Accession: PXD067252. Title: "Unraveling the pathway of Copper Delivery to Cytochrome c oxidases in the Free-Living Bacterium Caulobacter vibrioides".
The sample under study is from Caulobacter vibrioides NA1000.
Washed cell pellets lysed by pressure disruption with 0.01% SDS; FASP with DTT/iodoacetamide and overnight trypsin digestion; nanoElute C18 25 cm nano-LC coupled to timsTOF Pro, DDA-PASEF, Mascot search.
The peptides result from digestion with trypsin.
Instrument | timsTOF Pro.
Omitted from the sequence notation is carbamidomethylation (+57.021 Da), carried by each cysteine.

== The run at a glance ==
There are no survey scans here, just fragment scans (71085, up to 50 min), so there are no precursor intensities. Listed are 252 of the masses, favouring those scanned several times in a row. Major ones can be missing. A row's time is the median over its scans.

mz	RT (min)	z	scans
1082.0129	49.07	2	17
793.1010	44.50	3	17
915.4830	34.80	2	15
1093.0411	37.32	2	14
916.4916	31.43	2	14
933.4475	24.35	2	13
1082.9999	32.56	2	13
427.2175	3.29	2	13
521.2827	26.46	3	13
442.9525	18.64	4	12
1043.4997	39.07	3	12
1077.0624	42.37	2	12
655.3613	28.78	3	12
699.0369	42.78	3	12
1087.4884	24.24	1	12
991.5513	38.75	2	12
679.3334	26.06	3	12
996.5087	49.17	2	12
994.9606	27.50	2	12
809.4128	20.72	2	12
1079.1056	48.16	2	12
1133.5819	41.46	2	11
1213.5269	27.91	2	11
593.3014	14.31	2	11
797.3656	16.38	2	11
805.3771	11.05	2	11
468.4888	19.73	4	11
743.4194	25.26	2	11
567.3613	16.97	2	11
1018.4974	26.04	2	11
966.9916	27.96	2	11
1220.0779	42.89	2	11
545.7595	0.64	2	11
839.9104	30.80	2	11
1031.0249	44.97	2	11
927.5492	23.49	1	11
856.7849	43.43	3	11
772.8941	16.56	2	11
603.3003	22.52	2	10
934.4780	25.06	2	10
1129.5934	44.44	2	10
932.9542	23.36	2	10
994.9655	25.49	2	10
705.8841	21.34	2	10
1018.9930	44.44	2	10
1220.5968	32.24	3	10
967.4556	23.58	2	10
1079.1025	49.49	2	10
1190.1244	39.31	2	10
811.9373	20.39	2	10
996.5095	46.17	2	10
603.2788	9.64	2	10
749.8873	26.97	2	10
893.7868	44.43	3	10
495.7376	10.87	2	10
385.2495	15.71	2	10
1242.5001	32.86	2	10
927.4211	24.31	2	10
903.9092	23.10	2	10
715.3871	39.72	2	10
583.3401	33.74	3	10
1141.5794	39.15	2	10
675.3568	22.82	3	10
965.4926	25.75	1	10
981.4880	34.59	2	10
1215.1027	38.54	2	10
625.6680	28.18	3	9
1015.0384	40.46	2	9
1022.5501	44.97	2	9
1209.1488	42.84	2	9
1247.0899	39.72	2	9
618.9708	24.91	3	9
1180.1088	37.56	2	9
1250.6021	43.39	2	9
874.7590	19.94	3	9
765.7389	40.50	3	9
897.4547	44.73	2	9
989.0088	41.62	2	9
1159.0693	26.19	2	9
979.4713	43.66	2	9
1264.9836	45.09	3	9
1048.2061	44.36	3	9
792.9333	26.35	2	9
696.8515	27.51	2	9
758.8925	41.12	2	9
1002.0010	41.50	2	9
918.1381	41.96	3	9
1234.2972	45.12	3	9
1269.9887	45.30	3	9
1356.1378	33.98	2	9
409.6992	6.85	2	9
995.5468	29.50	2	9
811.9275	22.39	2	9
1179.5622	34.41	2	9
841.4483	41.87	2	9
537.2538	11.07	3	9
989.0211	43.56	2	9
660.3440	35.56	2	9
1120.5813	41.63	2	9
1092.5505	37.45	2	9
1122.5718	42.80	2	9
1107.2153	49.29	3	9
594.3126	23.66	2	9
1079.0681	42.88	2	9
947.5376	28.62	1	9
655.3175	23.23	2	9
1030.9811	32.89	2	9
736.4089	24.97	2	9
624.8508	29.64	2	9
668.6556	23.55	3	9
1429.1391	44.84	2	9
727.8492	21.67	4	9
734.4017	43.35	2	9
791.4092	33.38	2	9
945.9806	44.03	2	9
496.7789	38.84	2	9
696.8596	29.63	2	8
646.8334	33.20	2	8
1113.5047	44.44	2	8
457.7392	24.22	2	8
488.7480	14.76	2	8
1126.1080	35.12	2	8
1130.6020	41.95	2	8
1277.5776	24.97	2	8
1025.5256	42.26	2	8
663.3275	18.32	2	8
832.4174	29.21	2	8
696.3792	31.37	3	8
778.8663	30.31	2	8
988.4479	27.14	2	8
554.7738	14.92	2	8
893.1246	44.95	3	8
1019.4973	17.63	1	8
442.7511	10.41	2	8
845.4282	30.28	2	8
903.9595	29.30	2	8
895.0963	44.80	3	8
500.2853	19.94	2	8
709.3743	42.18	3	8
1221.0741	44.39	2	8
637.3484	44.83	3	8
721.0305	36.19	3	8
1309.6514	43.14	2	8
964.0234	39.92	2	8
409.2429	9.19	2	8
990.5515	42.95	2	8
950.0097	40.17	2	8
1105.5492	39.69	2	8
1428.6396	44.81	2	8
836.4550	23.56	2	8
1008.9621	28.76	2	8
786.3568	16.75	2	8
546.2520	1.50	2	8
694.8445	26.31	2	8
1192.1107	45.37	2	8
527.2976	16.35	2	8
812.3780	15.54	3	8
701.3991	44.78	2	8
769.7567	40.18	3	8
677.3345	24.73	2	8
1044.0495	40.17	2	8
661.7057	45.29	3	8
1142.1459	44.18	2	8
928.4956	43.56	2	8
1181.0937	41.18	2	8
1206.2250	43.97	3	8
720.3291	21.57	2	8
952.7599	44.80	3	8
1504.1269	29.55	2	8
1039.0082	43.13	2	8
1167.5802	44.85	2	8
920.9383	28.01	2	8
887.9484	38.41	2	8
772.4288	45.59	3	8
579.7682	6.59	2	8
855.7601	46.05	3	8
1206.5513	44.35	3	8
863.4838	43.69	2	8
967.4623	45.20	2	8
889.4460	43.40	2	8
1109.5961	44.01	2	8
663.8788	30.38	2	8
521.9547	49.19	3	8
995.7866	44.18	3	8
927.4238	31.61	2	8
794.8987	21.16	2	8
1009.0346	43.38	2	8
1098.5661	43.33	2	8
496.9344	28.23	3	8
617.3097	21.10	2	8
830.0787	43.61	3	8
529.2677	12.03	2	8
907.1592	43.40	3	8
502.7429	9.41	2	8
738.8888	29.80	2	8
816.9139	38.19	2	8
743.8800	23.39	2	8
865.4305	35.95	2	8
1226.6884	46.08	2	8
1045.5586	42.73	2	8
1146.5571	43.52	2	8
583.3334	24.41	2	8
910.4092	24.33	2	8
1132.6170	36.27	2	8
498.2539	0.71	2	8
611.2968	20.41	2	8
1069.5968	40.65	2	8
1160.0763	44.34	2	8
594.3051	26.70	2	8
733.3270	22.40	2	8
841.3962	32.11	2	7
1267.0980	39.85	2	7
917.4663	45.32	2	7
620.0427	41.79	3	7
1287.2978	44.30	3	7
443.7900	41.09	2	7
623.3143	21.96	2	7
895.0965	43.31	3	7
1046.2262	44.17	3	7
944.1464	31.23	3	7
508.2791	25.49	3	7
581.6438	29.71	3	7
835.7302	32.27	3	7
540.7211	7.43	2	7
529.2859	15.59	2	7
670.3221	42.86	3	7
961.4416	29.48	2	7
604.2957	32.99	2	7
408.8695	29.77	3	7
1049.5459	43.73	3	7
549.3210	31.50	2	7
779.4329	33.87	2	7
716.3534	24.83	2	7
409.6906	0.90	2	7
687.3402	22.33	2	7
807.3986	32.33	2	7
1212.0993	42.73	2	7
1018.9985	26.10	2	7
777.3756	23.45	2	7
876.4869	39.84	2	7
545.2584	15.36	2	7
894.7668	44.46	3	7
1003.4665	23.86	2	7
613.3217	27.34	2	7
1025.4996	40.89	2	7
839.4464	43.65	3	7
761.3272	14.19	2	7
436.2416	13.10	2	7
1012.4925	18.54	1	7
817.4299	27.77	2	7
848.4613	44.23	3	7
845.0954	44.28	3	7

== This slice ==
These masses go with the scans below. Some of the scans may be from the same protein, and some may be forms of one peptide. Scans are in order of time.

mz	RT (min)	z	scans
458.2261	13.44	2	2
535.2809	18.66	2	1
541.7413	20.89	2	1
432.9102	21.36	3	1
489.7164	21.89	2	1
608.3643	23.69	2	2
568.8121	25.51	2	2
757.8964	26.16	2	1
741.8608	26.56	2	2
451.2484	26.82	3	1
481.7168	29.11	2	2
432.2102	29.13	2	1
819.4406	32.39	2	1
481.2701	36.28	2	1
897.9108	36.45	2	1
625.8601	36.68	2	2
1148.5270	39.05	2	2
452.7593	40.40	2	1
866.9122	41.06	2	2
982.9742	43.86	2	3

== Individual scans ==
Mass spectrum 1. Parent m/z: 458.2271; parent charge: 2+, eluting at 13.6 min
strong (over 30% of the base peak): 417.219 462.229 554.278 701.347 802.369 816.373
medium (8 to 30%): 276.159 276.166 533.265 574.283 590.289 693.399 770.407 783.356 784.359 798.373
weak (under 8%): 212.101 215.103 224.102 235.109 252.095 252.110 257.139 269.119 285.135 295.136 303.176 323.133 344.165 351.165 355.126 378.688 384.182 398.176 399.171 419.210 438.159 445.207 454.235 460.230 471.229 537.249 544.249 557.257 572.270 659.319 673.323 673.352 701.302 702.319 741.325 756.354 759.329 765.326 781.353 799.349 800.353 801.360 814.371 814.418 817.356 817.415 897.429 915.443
Assigned peaks: y2 +QR (303.176) | y3 +N (417.219) | y4 +H (554.278) | y5 +F (701.347) | y6 +D (816.373) | b2 +VD (215.103) | b6 (741.325) | y4-NH3 (537.249) | y6-NH3 (799.349) | precursor (915.443) | internal HN (252.110) | internal FH-CO (257.139) | internal FH (285.135)
Proposed peptides:
1) VDFHNQR [99%]

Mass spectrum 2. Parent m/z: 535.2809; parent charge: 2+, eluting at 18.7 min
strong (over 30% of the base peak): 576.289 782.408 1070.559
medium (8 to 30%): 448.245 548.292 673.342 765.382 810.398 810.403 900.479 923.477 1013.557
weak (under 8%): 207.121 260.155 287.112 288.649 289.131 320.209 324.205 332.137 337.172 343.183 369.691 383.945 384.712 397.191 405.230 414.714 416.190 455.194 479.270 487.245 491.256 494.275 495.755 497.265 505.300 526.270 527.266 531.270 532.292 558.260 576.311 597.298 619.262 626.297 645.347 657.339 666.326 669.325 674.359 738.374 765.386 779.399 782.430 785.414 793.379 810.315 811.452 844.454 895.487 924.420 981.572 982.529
Assigned peaks: y4 (494.275) | b3 +RTF (405.230) | b5 +GN (576.289) | b5^2+ (288.649) | b6 +P (673.342) | b6^2+ (337.172) | b7 +H (810.398) | b8 +I (923.477) | b7-NH3 (793.379) | b7-NH3^2+ (397.191) | a5 (548.292) | a6 (645.347) | a7 (782.408) | a8 (895.487) | precursor-H2O^2+ (526.270)
Proposed peptides:
1) RTFGNPHIQ [90%]

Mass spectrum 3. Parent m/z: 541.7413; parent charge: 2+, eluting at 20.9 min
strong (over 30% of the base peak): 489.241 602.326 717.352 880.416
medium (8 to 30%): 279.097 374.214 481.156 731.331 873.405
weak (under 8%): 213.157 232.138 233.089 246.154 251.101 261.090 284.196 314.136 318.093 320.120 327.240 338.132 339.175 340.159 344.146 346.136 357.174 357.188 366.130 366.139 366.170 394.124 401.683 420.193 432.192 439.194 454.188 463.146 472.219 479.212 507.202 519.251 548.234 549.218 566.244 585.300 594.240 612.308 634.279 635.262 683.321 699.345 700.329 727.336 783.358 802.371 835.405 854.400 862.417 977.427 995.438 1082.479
Assigned peaks: y2 +AR (246.154) | y3 +Q (374.214) | y4 +D (489.241) | y5 +L (602.326) | y6 +D (717.352) | y7 +Y (880.416) | y8 +D (995.438) | b3 +SDY (366.130) | b4 +D (481.156) | b5 +L (594.240) | y3-NH3 (357.188) | y4-NH3 (472.219) | y5-NH3 (585.300) | y6-H2O (699.345) | y6-NH3 (700.329) | y8-H2O (977.427) | b4-H2O (463.146) | a3 (338.132) | a5 (566.244) | precursor (1082.479) | internal DY-CO (251.101) | internal DY (279.097) | internal DLD (344.146) | internal LDQ (357.174) | internal DYD (394.124)
Proposed peptides:
1) SDYDLDQAR [99%]

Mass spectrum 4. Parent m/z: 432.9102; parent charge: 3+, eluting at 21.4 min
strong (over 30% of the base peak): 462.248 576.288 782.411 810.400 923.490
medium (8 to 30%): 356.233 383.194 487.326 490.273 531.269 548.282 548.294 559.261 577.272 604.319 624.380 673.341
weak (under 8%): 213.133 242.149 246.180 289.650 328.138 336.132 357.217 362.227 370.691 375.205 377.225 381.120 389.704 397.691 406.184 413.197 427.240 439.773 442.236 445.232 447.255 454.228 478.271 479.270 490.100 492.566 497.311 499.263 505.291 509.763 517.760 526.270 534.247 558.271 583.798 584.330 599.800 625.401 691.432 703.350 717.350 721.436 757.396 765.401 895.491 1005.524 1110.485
Relative to scan 2, this peptide measures about 227.16 Da heavier. The peaks in common include scan 2's b5, b6, b7 and b8. Shifted by that mass: that scan's y4 to 721.436 (y6 here).
Assigned peaks: y2 +VK (246.180) | y4 +IQ (487.326) | y5 +H (624.380) | y6 +P (721.436) | b4 (462.248) | b5 +N (576.288) | b6 +P (673.341) | b7 +H (810.400) | b8 +I (923.490) | b9^2+ +Q (526.270) | y3-NH3 (357.217) | b5-H2O (558.271) | b5-NH3 (559.261) | b9-NH3^2+ (517.760) | a3 (377.225) | a5 (548.294) | a8 (895.491) | precursor-NH3^3+ (427.240) | internal IQ (242.149) | internal GNPH (406.184)
Proposed peptides:
1) RTFGNPHIQVK [99%]

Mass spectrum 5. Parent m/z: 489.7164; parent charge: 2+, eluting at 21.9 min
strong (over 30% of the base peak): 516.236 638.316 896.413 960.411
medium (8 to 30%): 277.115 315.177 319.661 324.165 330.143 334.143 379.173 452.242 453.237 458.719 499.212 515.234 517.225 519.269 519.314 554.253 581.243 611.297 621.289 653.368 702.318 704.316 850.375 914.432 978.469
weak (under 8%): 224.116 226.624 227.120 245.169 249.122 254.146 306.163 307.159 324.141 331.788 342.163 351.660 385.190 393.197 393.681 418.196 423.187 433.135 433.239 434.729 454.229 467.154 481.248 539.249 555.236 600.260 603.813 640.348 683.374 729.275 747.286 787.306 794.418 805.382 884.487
Assigned peaks: y3 +M(+15.99)GR (379.173) | y4 +H (516.236) | y5 +W (702.318) | y5^2+ (351.660) | b2 +EF (277.115) | b4 +WH (600.260) | b5 +M(+15.99) (747.286) | y3-CH4SO (315.177) | y4-NH3 (499.212) | y5-CH4SO (638.316) | y5-CH4SO^2+ (319.661) | b5-H2O (729.275) | a2 (249.122)
Proposed peptides:
1) EFWHM(+15.99)GR [98%]

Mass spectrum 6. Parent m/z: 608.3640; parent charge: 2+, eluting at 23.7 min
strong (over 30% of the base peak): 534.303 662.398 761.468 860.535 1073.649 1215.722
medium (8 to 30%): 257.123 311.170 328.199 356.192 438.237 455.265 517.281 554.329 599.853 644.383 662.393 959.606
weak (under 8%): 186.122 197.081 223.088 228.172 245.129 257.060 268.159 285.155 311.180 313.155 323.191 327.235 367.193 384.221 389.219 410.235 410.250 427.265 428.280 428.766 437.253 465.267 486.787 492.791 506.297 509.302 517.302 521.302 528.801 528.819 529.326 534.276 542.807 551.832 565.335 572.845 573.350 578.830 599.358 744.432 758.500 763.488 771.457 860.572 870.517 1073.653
Assigned peaks: y3 +YVR (437.253) | y4 +P (534.303) | y5 +K (662.398) | y6 +V (761.468) | y7 +V (860.535) | y8 +V (959.606) | y9 +N (1073.649) | y10^2+ +A (572.845) | b3 +AAN (257.123) | b4 +V (356.192) | b5 +V (455.265) | b6 +V (554.329) | y4-NH3 (517.281) | y5-NH3^2+ (323.191) | y9-NH3^2+ (528.819) | b5-NH3 (438.237) | a4 (328.199) | a5 (427.265) | precursor-H2O^2+ (599.358) | precursor-NH3^2+ (599.853) | precursor (1215.722) | internal VK (228.172) | internal ANV (285.155) | internal ANVV (384.221) | internal KPY (389.219) | y10^2+ isotope (573.350)
Proposed peptides:
1) AANVVVKPYVR [99%]

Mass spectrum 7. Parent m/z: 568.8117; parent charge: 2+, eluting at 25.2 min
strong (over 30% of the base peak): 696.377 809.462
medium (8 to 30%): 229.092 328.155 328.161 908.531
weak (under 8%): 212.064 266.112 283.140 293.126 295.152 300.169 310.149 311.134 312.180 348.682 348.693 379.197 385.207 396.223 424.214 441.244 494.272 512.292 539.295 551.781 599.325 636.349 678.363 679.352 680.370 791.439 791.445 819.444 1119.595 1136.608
Assigned peaks: y2 +HR (312.180) | y4 +TV (512.292) | y5 +S (599.325) | y5^2+ (300.169) | y6 +P (696.377) | y6^2+ (348.693) | y7 +L (809.462) | y8 +V (908.531) | b2 +NN (229.092) | b3 +V (328.161) | b4 +L (441.244) | y2-NH3 (295.152) | y6-H2O (678.363) | y6-NH3 (679.352) | y7-H2O (791.445) | b2-NH3 (212.064) | b3-H2O (310.149) | b3-NH3 (311.134) | b4-NH3 (424.214) | internal PSTV (385.207)
Proposed peptides:
1) NNVLPSTVHR [99%]

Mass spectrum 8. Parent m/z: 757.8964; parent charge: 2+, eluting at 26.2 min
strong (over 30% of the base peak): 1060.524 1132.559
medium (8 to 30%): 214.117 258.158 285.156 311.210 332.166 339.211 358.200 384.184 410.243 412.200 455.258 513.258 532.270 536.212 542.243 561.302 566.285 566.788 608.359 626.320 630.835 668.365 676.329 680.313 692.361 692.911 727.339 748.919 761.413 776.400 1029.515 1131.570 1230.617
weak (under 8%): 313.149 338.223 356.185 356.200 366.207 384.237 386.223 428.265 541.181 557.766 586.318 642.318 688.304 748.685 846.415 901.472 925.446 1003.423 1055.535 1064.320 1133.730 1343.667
Assigned peaks: y5 (561.302) | y6 +D (676.329) | y10 (1060.524) | y11 +A (1131.570) | y11^2+ (566.285) | y12 +V (1230.617) | b2 +VN (214.117) | b3 +A (285.156) | b5 +VA (455.258) | b11 (1055.535) | y11-NH3^2+ (557.766) | b4-H2O (366.207)
Proposed peptides:
1) VNAVAPSTVDTEGVR [99%]

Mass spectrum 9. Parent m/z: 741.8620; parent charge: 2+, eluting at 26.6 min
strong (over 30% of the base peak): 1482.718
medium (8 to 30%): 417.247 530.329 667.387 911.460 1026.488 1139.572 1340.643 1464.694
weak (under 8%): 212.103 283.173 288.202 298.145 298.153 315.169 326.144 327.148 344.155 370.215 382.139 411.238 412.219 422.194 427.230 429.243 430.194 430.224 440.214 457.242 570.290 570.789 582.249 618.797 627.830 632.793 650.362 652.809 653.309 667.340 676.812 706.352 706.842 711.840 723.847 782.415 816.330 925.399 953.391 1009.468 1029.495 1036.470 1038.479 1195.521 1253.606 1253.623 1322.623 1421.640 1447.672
Assigned peaks: y2 +LR (288.202) | y3 +E (417.247) | y4 +L (530.329) | y5 +H (667.387) | y6 +D (782.415) | y7 +E (911.460) | y8 +D (1026.488) | y9 +I (1139.572) | y9^2+ (570.290) | y10 +N (1253.606) | y11 +S (1340.643) | y12^2+ +A (706.352) | b4 (344.155) | b5 +I (457.242) | b8 +DED (816.330) | b9 +H (953.391) | b11 +LE (1195.521) | y5-NH3 (650.362) | y8-NH3 (1009.468) | y10-NH3^2+ (618.797) | y11-H2O (1322.623) | b3-H2O (212.103) | b4-H2O (326.144) | b5-NH3 (440.214) | a5 (429.243) | a9 (925.399) | precursor (1482.718) | internal SNI (315.169) | internal SNID (430.194) | y9^2+ isotope (570.789)
Proposed peptides:
1) AASNIDEDHLELR [99%]

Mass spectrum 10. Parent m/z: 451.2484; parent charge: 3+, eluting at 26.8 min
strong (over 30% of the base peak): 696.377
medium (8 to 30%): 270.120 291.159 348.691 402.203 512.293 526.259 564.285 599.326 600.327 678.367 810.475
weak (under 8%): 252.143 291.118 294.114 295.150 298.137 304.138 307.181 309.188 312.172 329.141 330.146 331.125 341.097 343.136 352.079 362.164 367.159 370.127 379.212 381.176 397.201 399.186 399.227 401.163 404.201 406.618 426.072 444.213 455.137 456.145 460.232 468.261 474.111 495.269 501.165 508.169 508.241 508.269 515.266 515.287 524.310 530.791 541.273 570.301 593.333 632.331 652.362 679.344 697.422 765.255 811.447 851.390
Assigned peaks: y2 +HR (312.172) | y4 +TV (512.293) | y5 +S (599.326) | y6 +P (696.377) | y6^2+ (348.691) | b4 (444.213) | y2-NH3 (295.150) | y4-NH3 (495.269) | y5-H2O^2+ (291.159) | y6-H2O (678.367) | y6-NH3 (679.344) | b5-NH3 (526.259) | internal TN(+0.98)N (331.125)
Proposed peptides:
1) LTN(+0.98)NVLPSTVHR [40%]
2) LTNN(+0.98)VLPSTVHR [40%]

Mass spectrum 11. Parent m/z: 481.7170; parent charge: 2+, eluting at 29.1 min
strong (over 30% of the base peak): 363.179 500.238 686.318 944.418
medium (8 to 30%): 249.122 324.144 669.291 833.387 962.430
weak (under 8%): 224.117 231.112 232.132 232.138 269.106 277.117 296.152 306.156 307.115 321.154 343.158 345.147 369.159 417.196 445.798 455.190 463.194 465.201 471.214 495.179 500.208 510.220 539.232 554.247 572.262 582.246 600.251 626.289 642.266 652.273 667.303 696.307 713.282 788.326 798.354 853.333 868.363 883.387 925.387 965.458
Against scan 5, the neutral mass is about 16.00 Da lighter. Recurring here: scan 5's b2 and b4. Moved by the same mass: that scan's y3 to 363.179, y4 to 500.238, y5 to 686.318.
Assigned peaks: y2 +GR (232.138) | y3 +M (363.179) | y4 +H (500.238) | y5 +W (686.318) | y6 +F (833.387) | y6^2+ (417.196) | b2 +EF (277.117) | b3 +W (463.194) | b4 +H (600.251) | b6 +MG (788.326) | y5-NH3 (669.291) | b4-H2O (582.246) | b5-H2O (713.282) | a2 (249.122) | a4 (572.262) | precursor (962.430) | internal HM (269.106) | internal WH-CO (296.152) | internal WH (324.144) | internal FWH (471.214)
Proposed peptides:
1) EFWHMGR [99%]

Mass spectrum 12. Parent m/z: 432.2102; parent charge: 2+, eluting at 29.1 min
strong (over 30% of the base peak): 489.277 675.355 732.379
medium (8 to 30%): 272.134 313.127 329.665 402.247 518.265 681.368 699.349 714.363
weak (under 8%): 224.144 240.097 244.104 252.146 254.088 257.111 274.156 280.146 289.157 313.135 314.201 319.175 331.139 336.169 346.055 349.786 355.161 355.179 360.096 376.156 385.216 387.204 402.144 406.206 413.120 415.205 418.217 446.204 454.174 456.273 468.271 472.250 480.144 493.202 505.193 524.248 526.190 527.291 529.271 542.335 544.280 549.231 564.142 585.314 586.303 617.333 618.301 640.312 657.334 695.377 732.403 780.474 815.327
Assigned peaks: y2 +NR (289.157) | y3 +I (402.247) | y4 +S (489.277) | y5 +W (675.355) | y6 +G (732.379) | y2-NH3 (272.134) | y3-NH3 (385.216) | y4-NH3 (472.250) | y5-NH3^2+ (329.665) | y6-H2O (714.363) | internal GWS-H2O (313.127) | internal GWS (331.139) | internal WSI (387.204)
Proposed peptides:
1) MGWSINR [90%]

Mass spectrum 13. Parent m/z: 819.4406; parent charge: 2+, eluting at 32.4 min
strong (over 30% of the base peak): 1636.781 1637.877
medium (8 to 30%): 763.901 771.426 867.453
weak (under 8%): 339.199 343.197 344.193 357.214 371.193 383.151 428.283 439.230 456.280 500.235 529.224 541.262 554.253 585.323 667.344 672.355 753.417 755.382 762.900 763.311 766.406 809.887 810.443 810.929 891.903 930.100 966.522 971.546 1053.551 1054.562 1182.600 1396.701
Assigned peaks: y3 +YTR (439.230) | y4 +D (554.253) | y5 +I (667.344) | y6 +V (766.406) | y7 +T (867.453) | y8 +V (966.522) | y9 +S (1053.551) | y10 +E (1182.600) | y12 +DV (1396.701) | y13^2+ +K (762.900) | b3 +IKD (357.214) | b4 +V (456.280) | b5 +E (585.323) | b6 +S (672.355) | b7 +V (771.426) | b9 +TV (971.546) | b3-H2O (339.199) | b7-H2O (753.417) | a4 (428.283) | precursor-H2O^2+ (810.443) | precursor-NH3^2+ (810.929) | precursor (1637.877) | internal KDV (343.197)
Proposed peptides:
1) IKDVESVTVIDYTR [99%]

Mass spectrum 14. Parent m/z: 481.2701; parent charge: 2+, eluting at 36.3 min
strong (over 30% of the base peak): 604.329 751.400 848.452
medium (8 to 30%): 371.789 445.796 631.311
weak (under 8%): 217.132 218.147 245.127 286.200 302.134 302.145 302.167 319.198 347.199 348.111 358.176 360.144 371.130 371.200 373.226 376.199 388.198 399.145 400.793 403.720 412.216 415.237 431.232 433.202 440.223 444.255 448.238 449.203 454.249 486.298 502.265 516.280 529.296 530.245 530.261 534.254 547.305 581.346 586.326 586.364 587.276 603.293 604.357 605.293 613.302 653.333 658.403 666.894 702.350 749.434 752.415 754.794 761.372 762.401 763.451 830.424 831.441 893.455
Assigned peaks: y2 +AK (218.147) | y3 +T (319.198) | y4 +E (448.238) | y5 +V (547.305) | y6 +G (604.329) | y7 +F (751.400) | y7^2+ (376.199) | y8 +P (848.452) | b4 (415.237) | y3-NH3 (302.167) | y5-H2O (529.296) | y6-H2O (586.326) | y8-NH3 (831.441) | internal PF-CO (217.132) | internal PF (245.127) | internal ETA (302.134) | internal PFGVE (530.261) | internal PFGVET (631.311)
Proposed peptides:
1) IPFGVETAK [99%]

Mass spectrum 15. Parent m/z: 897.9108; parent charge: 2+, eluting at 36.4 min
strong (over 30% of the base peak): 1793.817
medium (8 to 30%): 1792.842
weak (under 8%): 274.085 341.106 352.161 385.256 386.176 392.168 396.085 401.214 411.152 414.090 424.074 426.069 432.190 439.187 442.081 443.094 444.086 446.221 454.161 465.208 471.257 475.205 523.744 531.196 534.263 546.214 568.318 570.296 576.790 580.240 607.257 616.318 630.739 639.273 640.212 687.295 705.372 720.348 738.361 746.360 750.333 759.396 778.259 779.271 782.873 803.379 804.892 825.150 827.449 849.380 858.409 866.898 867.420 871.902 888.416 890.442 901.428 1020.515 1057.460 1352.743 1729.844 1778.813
Assigned peaks: y5 (465.208) | y6 +D (580.240) | y10 (1057.460) | b3 +HDV (352.161) | b4 +S (439.187) | b6 +WL (738.361) | b7 +Y (901.428) | y5-CH4SO (401.214) | b5-H2O (607.257) | b6-H2O (720.348)
Proposed peptides:
1) HDVSWLYNSLDGM(+15.99)GGK [90%]

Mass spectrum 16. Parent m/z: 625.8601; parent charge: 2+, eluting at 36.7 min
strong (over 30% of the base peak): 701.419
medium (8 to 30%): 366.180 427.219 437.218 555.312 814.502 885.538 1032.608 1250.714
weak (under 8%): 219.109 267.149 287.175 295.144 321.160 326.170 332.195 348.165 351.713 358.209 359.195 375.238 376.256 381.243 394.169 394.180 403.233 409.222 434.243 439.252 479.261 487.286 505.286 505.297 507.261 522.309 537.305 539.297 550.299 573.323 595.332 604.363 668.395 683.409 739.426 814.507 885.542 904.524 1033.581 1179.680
Assigned peaks: y3 +TKK (376.256) | y4 +E (505.297) | y5 +V (604.363) | y6 +P (701.419) | y7 +L (814.502) | y8 +A (885.542) | y9 +F (1032.608) | y10 +F (1179.680) | b2 +AF (219.109) | b3 +F (366.180) | b4 +A (437.218) | b5 +L (550.299) | y4-H2O (487.286) | y6-H2O (683.409) | b3-H2O (348.165) | a4 (409.222) | a5 (522.309) | precursor (1250.714) | internal FF-CO (267.149) | internal FF (295.144) | internal PVE (326.170) | internal FAL (332.195) | internal ETK (359.195) | internal PVET (427.219) | internal LPVE (439.252) | internal FFAL (479.261) | internal PVETK (555.312)
Proposed peptides:
1) AFFALPVETKK [99%]

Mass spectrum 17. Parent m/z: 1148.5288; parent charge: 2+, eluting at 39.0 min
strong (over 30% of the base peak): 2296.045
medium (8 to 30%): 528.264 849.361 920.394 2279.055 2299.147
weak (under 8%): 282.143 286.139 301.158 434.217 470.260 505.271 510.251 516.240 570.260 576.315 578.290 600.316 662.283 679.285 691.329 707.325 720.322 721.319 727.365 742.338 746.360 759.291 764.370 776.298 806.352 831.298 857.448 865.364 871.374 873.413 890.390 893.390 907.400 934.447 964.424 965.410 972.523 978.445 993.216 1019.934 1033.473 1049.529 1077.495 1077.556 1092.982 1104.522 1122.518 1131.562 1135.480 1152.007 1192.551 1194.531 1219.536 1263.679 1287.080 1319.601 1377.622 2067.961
Assigned peaks: y4 (434.217) | y7 +NGD (720.322) | y8 +E (849.361) | y9 +A (920.394) | y10 +L (1033.473) | y11 +A (1104.522) | y12 +D (1219.536) | b5 (528.264) | b6 +Y (691.329) | b7 +D (806.352) | b8 +T (907.400) | b9 +A (978.445) | b10 +V (1077.495) | b11 +D (1192.551) | b3-H2O (282.143) | b5-H2O (510.251) | precursor (2296.045) | internal AVD (286.139)
Proposed peptides:
1) IADLDYDTAVDALAENGDDTAK [99%]

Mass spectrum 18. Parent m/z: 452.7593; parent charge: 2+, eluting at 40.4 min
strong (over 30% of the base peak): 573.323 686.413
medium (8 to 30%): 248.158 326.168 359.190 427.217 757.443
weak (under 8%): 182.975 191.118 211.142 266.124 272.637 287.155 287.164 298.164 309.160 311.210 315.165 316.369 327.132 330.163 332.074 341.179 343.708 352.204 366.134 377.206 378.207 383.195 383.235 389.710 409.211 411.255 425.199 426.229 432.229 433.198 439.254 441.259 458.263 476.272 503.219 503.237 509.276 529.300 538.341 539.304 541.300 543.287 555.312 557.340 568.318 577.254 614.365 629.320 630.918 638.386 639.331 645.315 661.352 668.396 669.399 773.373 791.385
Assigned peaks: y2 +TK (248.158) | y3 +E (377.206) | y4 +V (476.272) | y5 +P (573.323) | y5^2+ (287.164) | y6 +L (686.413) | y6^2+ (343.708) | y7 +A (757.443) | y3-H2O (359.190) | y4-H2O (458.263) | y5-H2O (555.312) | y6-H2O (668.396) | a2 (191.118) | internal LP (211.142) | internal PVE (326.168) | internal VET (330.163) | internal PVET (427.217) | internal LPVE (439.254)
Proposed peptides:
1) FALPVETK [99%]

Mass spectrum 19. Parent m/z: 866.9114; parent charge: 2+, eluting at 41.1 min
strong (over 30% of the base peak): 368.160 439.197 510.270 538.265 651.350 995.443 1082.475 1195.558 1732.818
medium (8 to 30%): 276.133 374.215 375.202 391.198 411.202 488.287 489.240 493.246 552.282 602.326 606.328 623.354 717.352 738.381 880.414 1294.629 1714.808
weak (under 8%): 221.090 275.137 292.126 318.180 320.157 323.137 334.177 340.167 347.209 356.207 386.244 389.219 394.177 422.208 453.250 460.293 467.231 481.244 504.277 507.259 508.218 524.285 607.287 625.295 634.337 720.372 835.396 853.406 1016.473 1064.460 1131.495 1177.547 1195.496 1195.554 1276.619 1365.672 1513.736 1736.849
Compared with scan 3, this peptide measures about 650.34 Da heavier. Shared peaks include scan 3's y3, y4, y5, y6, y7 and y8. Shifted by that mass: scan 3's b3 to 1016.473 (b9 here), b4 to 1131.495 (b10 here).
Assigned peaks: y3 +QAR (374.215) | y4 +D (489.240) | y5 +L (602.326) | y6 +D (717.352) | y7 +Y (880.414) | y8 +D (995.443) | y9 +S (1082.475) | y10 +L (1195.558) | y11 +V (1294.629) | y12 +A (1365.672) | b2 +YG (221.090) | b3 +F (368.160) | b4 +A (439.197) | b5 +V (538.265) | b6 +L (651.350) | b7 +S (738.381) | b8 +D (853.406) | b9 +Y (1016.473) | b10 +D (1131.495) | y9-H2O (1064.460) | y10-H2O (1177.547) | y11-H2O (1276.619) | b7-H2O (720.372) | b8-H2O (835.396) | a3 (340.167) | a4 (411.202) | a5 (510.270) | a6 (623.354) | precursor (1732.818) | internal GFA (276.133) | internal FAV (318.180) | internal GFAV (375.202)
Proposed peptides:
1) YGFAVLSDYDLDQAR [99%]

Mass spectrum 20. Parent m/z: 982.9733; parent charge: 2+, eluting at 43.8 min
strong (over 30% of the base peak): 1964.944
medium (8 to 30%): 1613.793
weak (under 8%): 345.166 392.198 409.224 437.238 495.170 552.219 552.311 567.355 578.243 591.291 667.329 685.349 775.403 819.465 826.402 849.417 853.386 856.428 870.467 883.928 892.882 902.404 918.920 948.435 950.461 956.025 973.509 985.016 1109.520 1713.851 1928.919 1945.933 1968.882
Assigned peaks: y4 (552.311) | y5 +D (667.329) | y9 (1109.520) | y11^2+ +FL (685.349) | y13 +PF (1613.793) | b7 (856.428) | b14^2+ (853.386) | y14-NH3^2+ (849.417) | precursor (1964.944)
Proposed peptides:
1) YSTPFFLHFASDYEIK [90%]

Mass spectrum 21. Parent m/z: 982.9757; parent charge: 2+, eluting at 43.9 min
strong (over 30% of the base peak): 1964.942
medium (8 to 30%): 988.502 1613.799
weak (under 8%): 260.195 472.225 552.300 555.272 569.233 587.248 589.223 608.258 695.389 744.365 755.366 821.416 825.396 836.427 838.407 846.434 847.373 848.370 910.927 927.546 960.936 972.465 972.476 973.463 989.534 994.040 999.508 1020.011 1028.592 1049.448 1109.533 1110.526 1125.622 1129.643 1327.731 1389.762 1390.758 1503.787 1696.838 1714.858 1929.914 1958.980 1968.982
The same precursor as scan 20 and at about the same time. Recurring here: that scan's y4, y9 and y13.
Assigned peaks: y2 +IK (260.195) | y4 +YE (552.300) | y7 +ASD (825.396) | y8 +F (972.465) | y9 +H (1109.533) | y9^2+ (555.272) | y13 (1613.799) | y14 +T (1714.858) | y14-H2O (1696.838) | b7-H2O (838.407) | precursor (1964.942)
Proposed peptides:
1) YSTPFFLHFASDYEIK [90%]

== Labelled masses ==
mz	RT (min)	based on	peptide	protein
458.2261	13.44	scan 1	VDFHNQR	Two-component response regulator (A0A0H3CD37)
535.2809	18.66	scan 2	RTFGNPHIQ	DUF3126 domain-containing protein (A0A0H3C9V5)
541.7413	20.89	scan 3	SDYDLDQAR	2-oxoglutarate-dependent ethylene/succinate-forming enzyme (A0A0H3C4P2)
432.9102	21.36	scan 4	RTFGNPHIQVK	DUF3126 domain-containing protein (A0A0H3C9V5)
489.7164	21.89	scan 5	EFWHM(+15.99)GR	2-oxoglutarate-dependent ethylene/succinate-forming enzyme (A0A0H3C4P2)
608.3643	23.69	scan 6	AANVVVKPYVR	Two-component response regulator (A0A0H3CD37)
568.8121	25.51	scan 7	NNVLPSTVHR	2-oxoglutarate-dependent ethylene/succinate-forming enzyme (A0A0H3C4P2)
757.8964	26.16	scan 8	VNAVAPSTVDTEGVR	D-xylose 1-dehydrogenase (A0A0H3CAJ4)
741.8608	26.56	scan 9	AASNIDEDHLELR	3-oxoacyl-ACP synthase (A0A0H3C839)
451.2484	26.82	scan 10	LTN(+0.98)NVLPSTVHR (only a guess)	2-oxoglutarate-dependent ethylene/succinate-forming enzyme (A0A0H3C4P2), if the peptide is right
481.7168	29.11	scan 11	EFWHMGR	2-oxoglutarate-dependent ethylene/succinate-forming enzyme (A0A0H3C4P2)
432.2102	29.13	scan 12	MGWSINR	Major facilitator superfamily transporter (A0A0H3C8B3)
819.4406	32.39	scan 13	IKDVESVTVIDYTR	Two-component response regulator (A0A0H3CD37)
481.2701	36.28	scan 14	IPFGVETAK	2-oxoglutarate-dependent ethylene/succinate-forming enzyme (A0A0H3C4P2)
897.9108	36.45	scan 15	HDVSWLYNSLDGM(+15.99)GGK	2-oxoglutarate-dependent ethylene/succinate-forming enzyme (A0A0H3C4P2)
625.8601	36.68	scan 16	AFFALPVETKK	2-oxoglutarate-dependent ethylene/succinate-forming enzyme (A0A0H3C4P2)
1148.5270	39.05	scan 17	IADLDYDTAVDALAENGDDTAK	Two-component response regulator (A0A0H3CD37)
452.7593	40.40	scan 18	FALPVETK	2-oxoglutarate-dependent ethylene/succinate-forming enzyme (A0A0H3C4P2)
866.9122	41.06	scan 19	YGFAVLSDYDLDQAR	2-oxoglutarate-dependent ethylene/succinate-forming enzyme (A0A0H3C4P2)
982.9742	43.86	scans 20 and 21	YSTPFFLHFASDYEIK	2-oxoglutarate-dependent ethylene/succinate-forming enzyme (A0A0H3C4P2)

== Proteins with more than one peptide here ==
- Scans 1, 6, 13 and 17: 4 peptides of Two-component response regulator (CCNA_02783, A0A0H3CD37). These scans cover residues 18-31, 99-105, 458-479 and 496-506 of its 508 residues.
- Scans 2 and 4: 2 peptides of DUF3126 domain-containing protein (CCNA_02732, A0A0H3C9V5). These scans cover residues 15-25 of its 68 residues.
- Scans 3, 5, 7, 11, 14, 15, 16, 18, 19, 20 and 21: 9 peptides of 2-oxoglutarate-dependent ethylene/succinate-forming enzyme (CCNA_00200, A0A0H3C4P2). These scans cover residues 32-46, 56-66, 79-87, 96-102, 128-143, 239-248 and 262-277 of its 311 residues. Scan 10 may belong here too.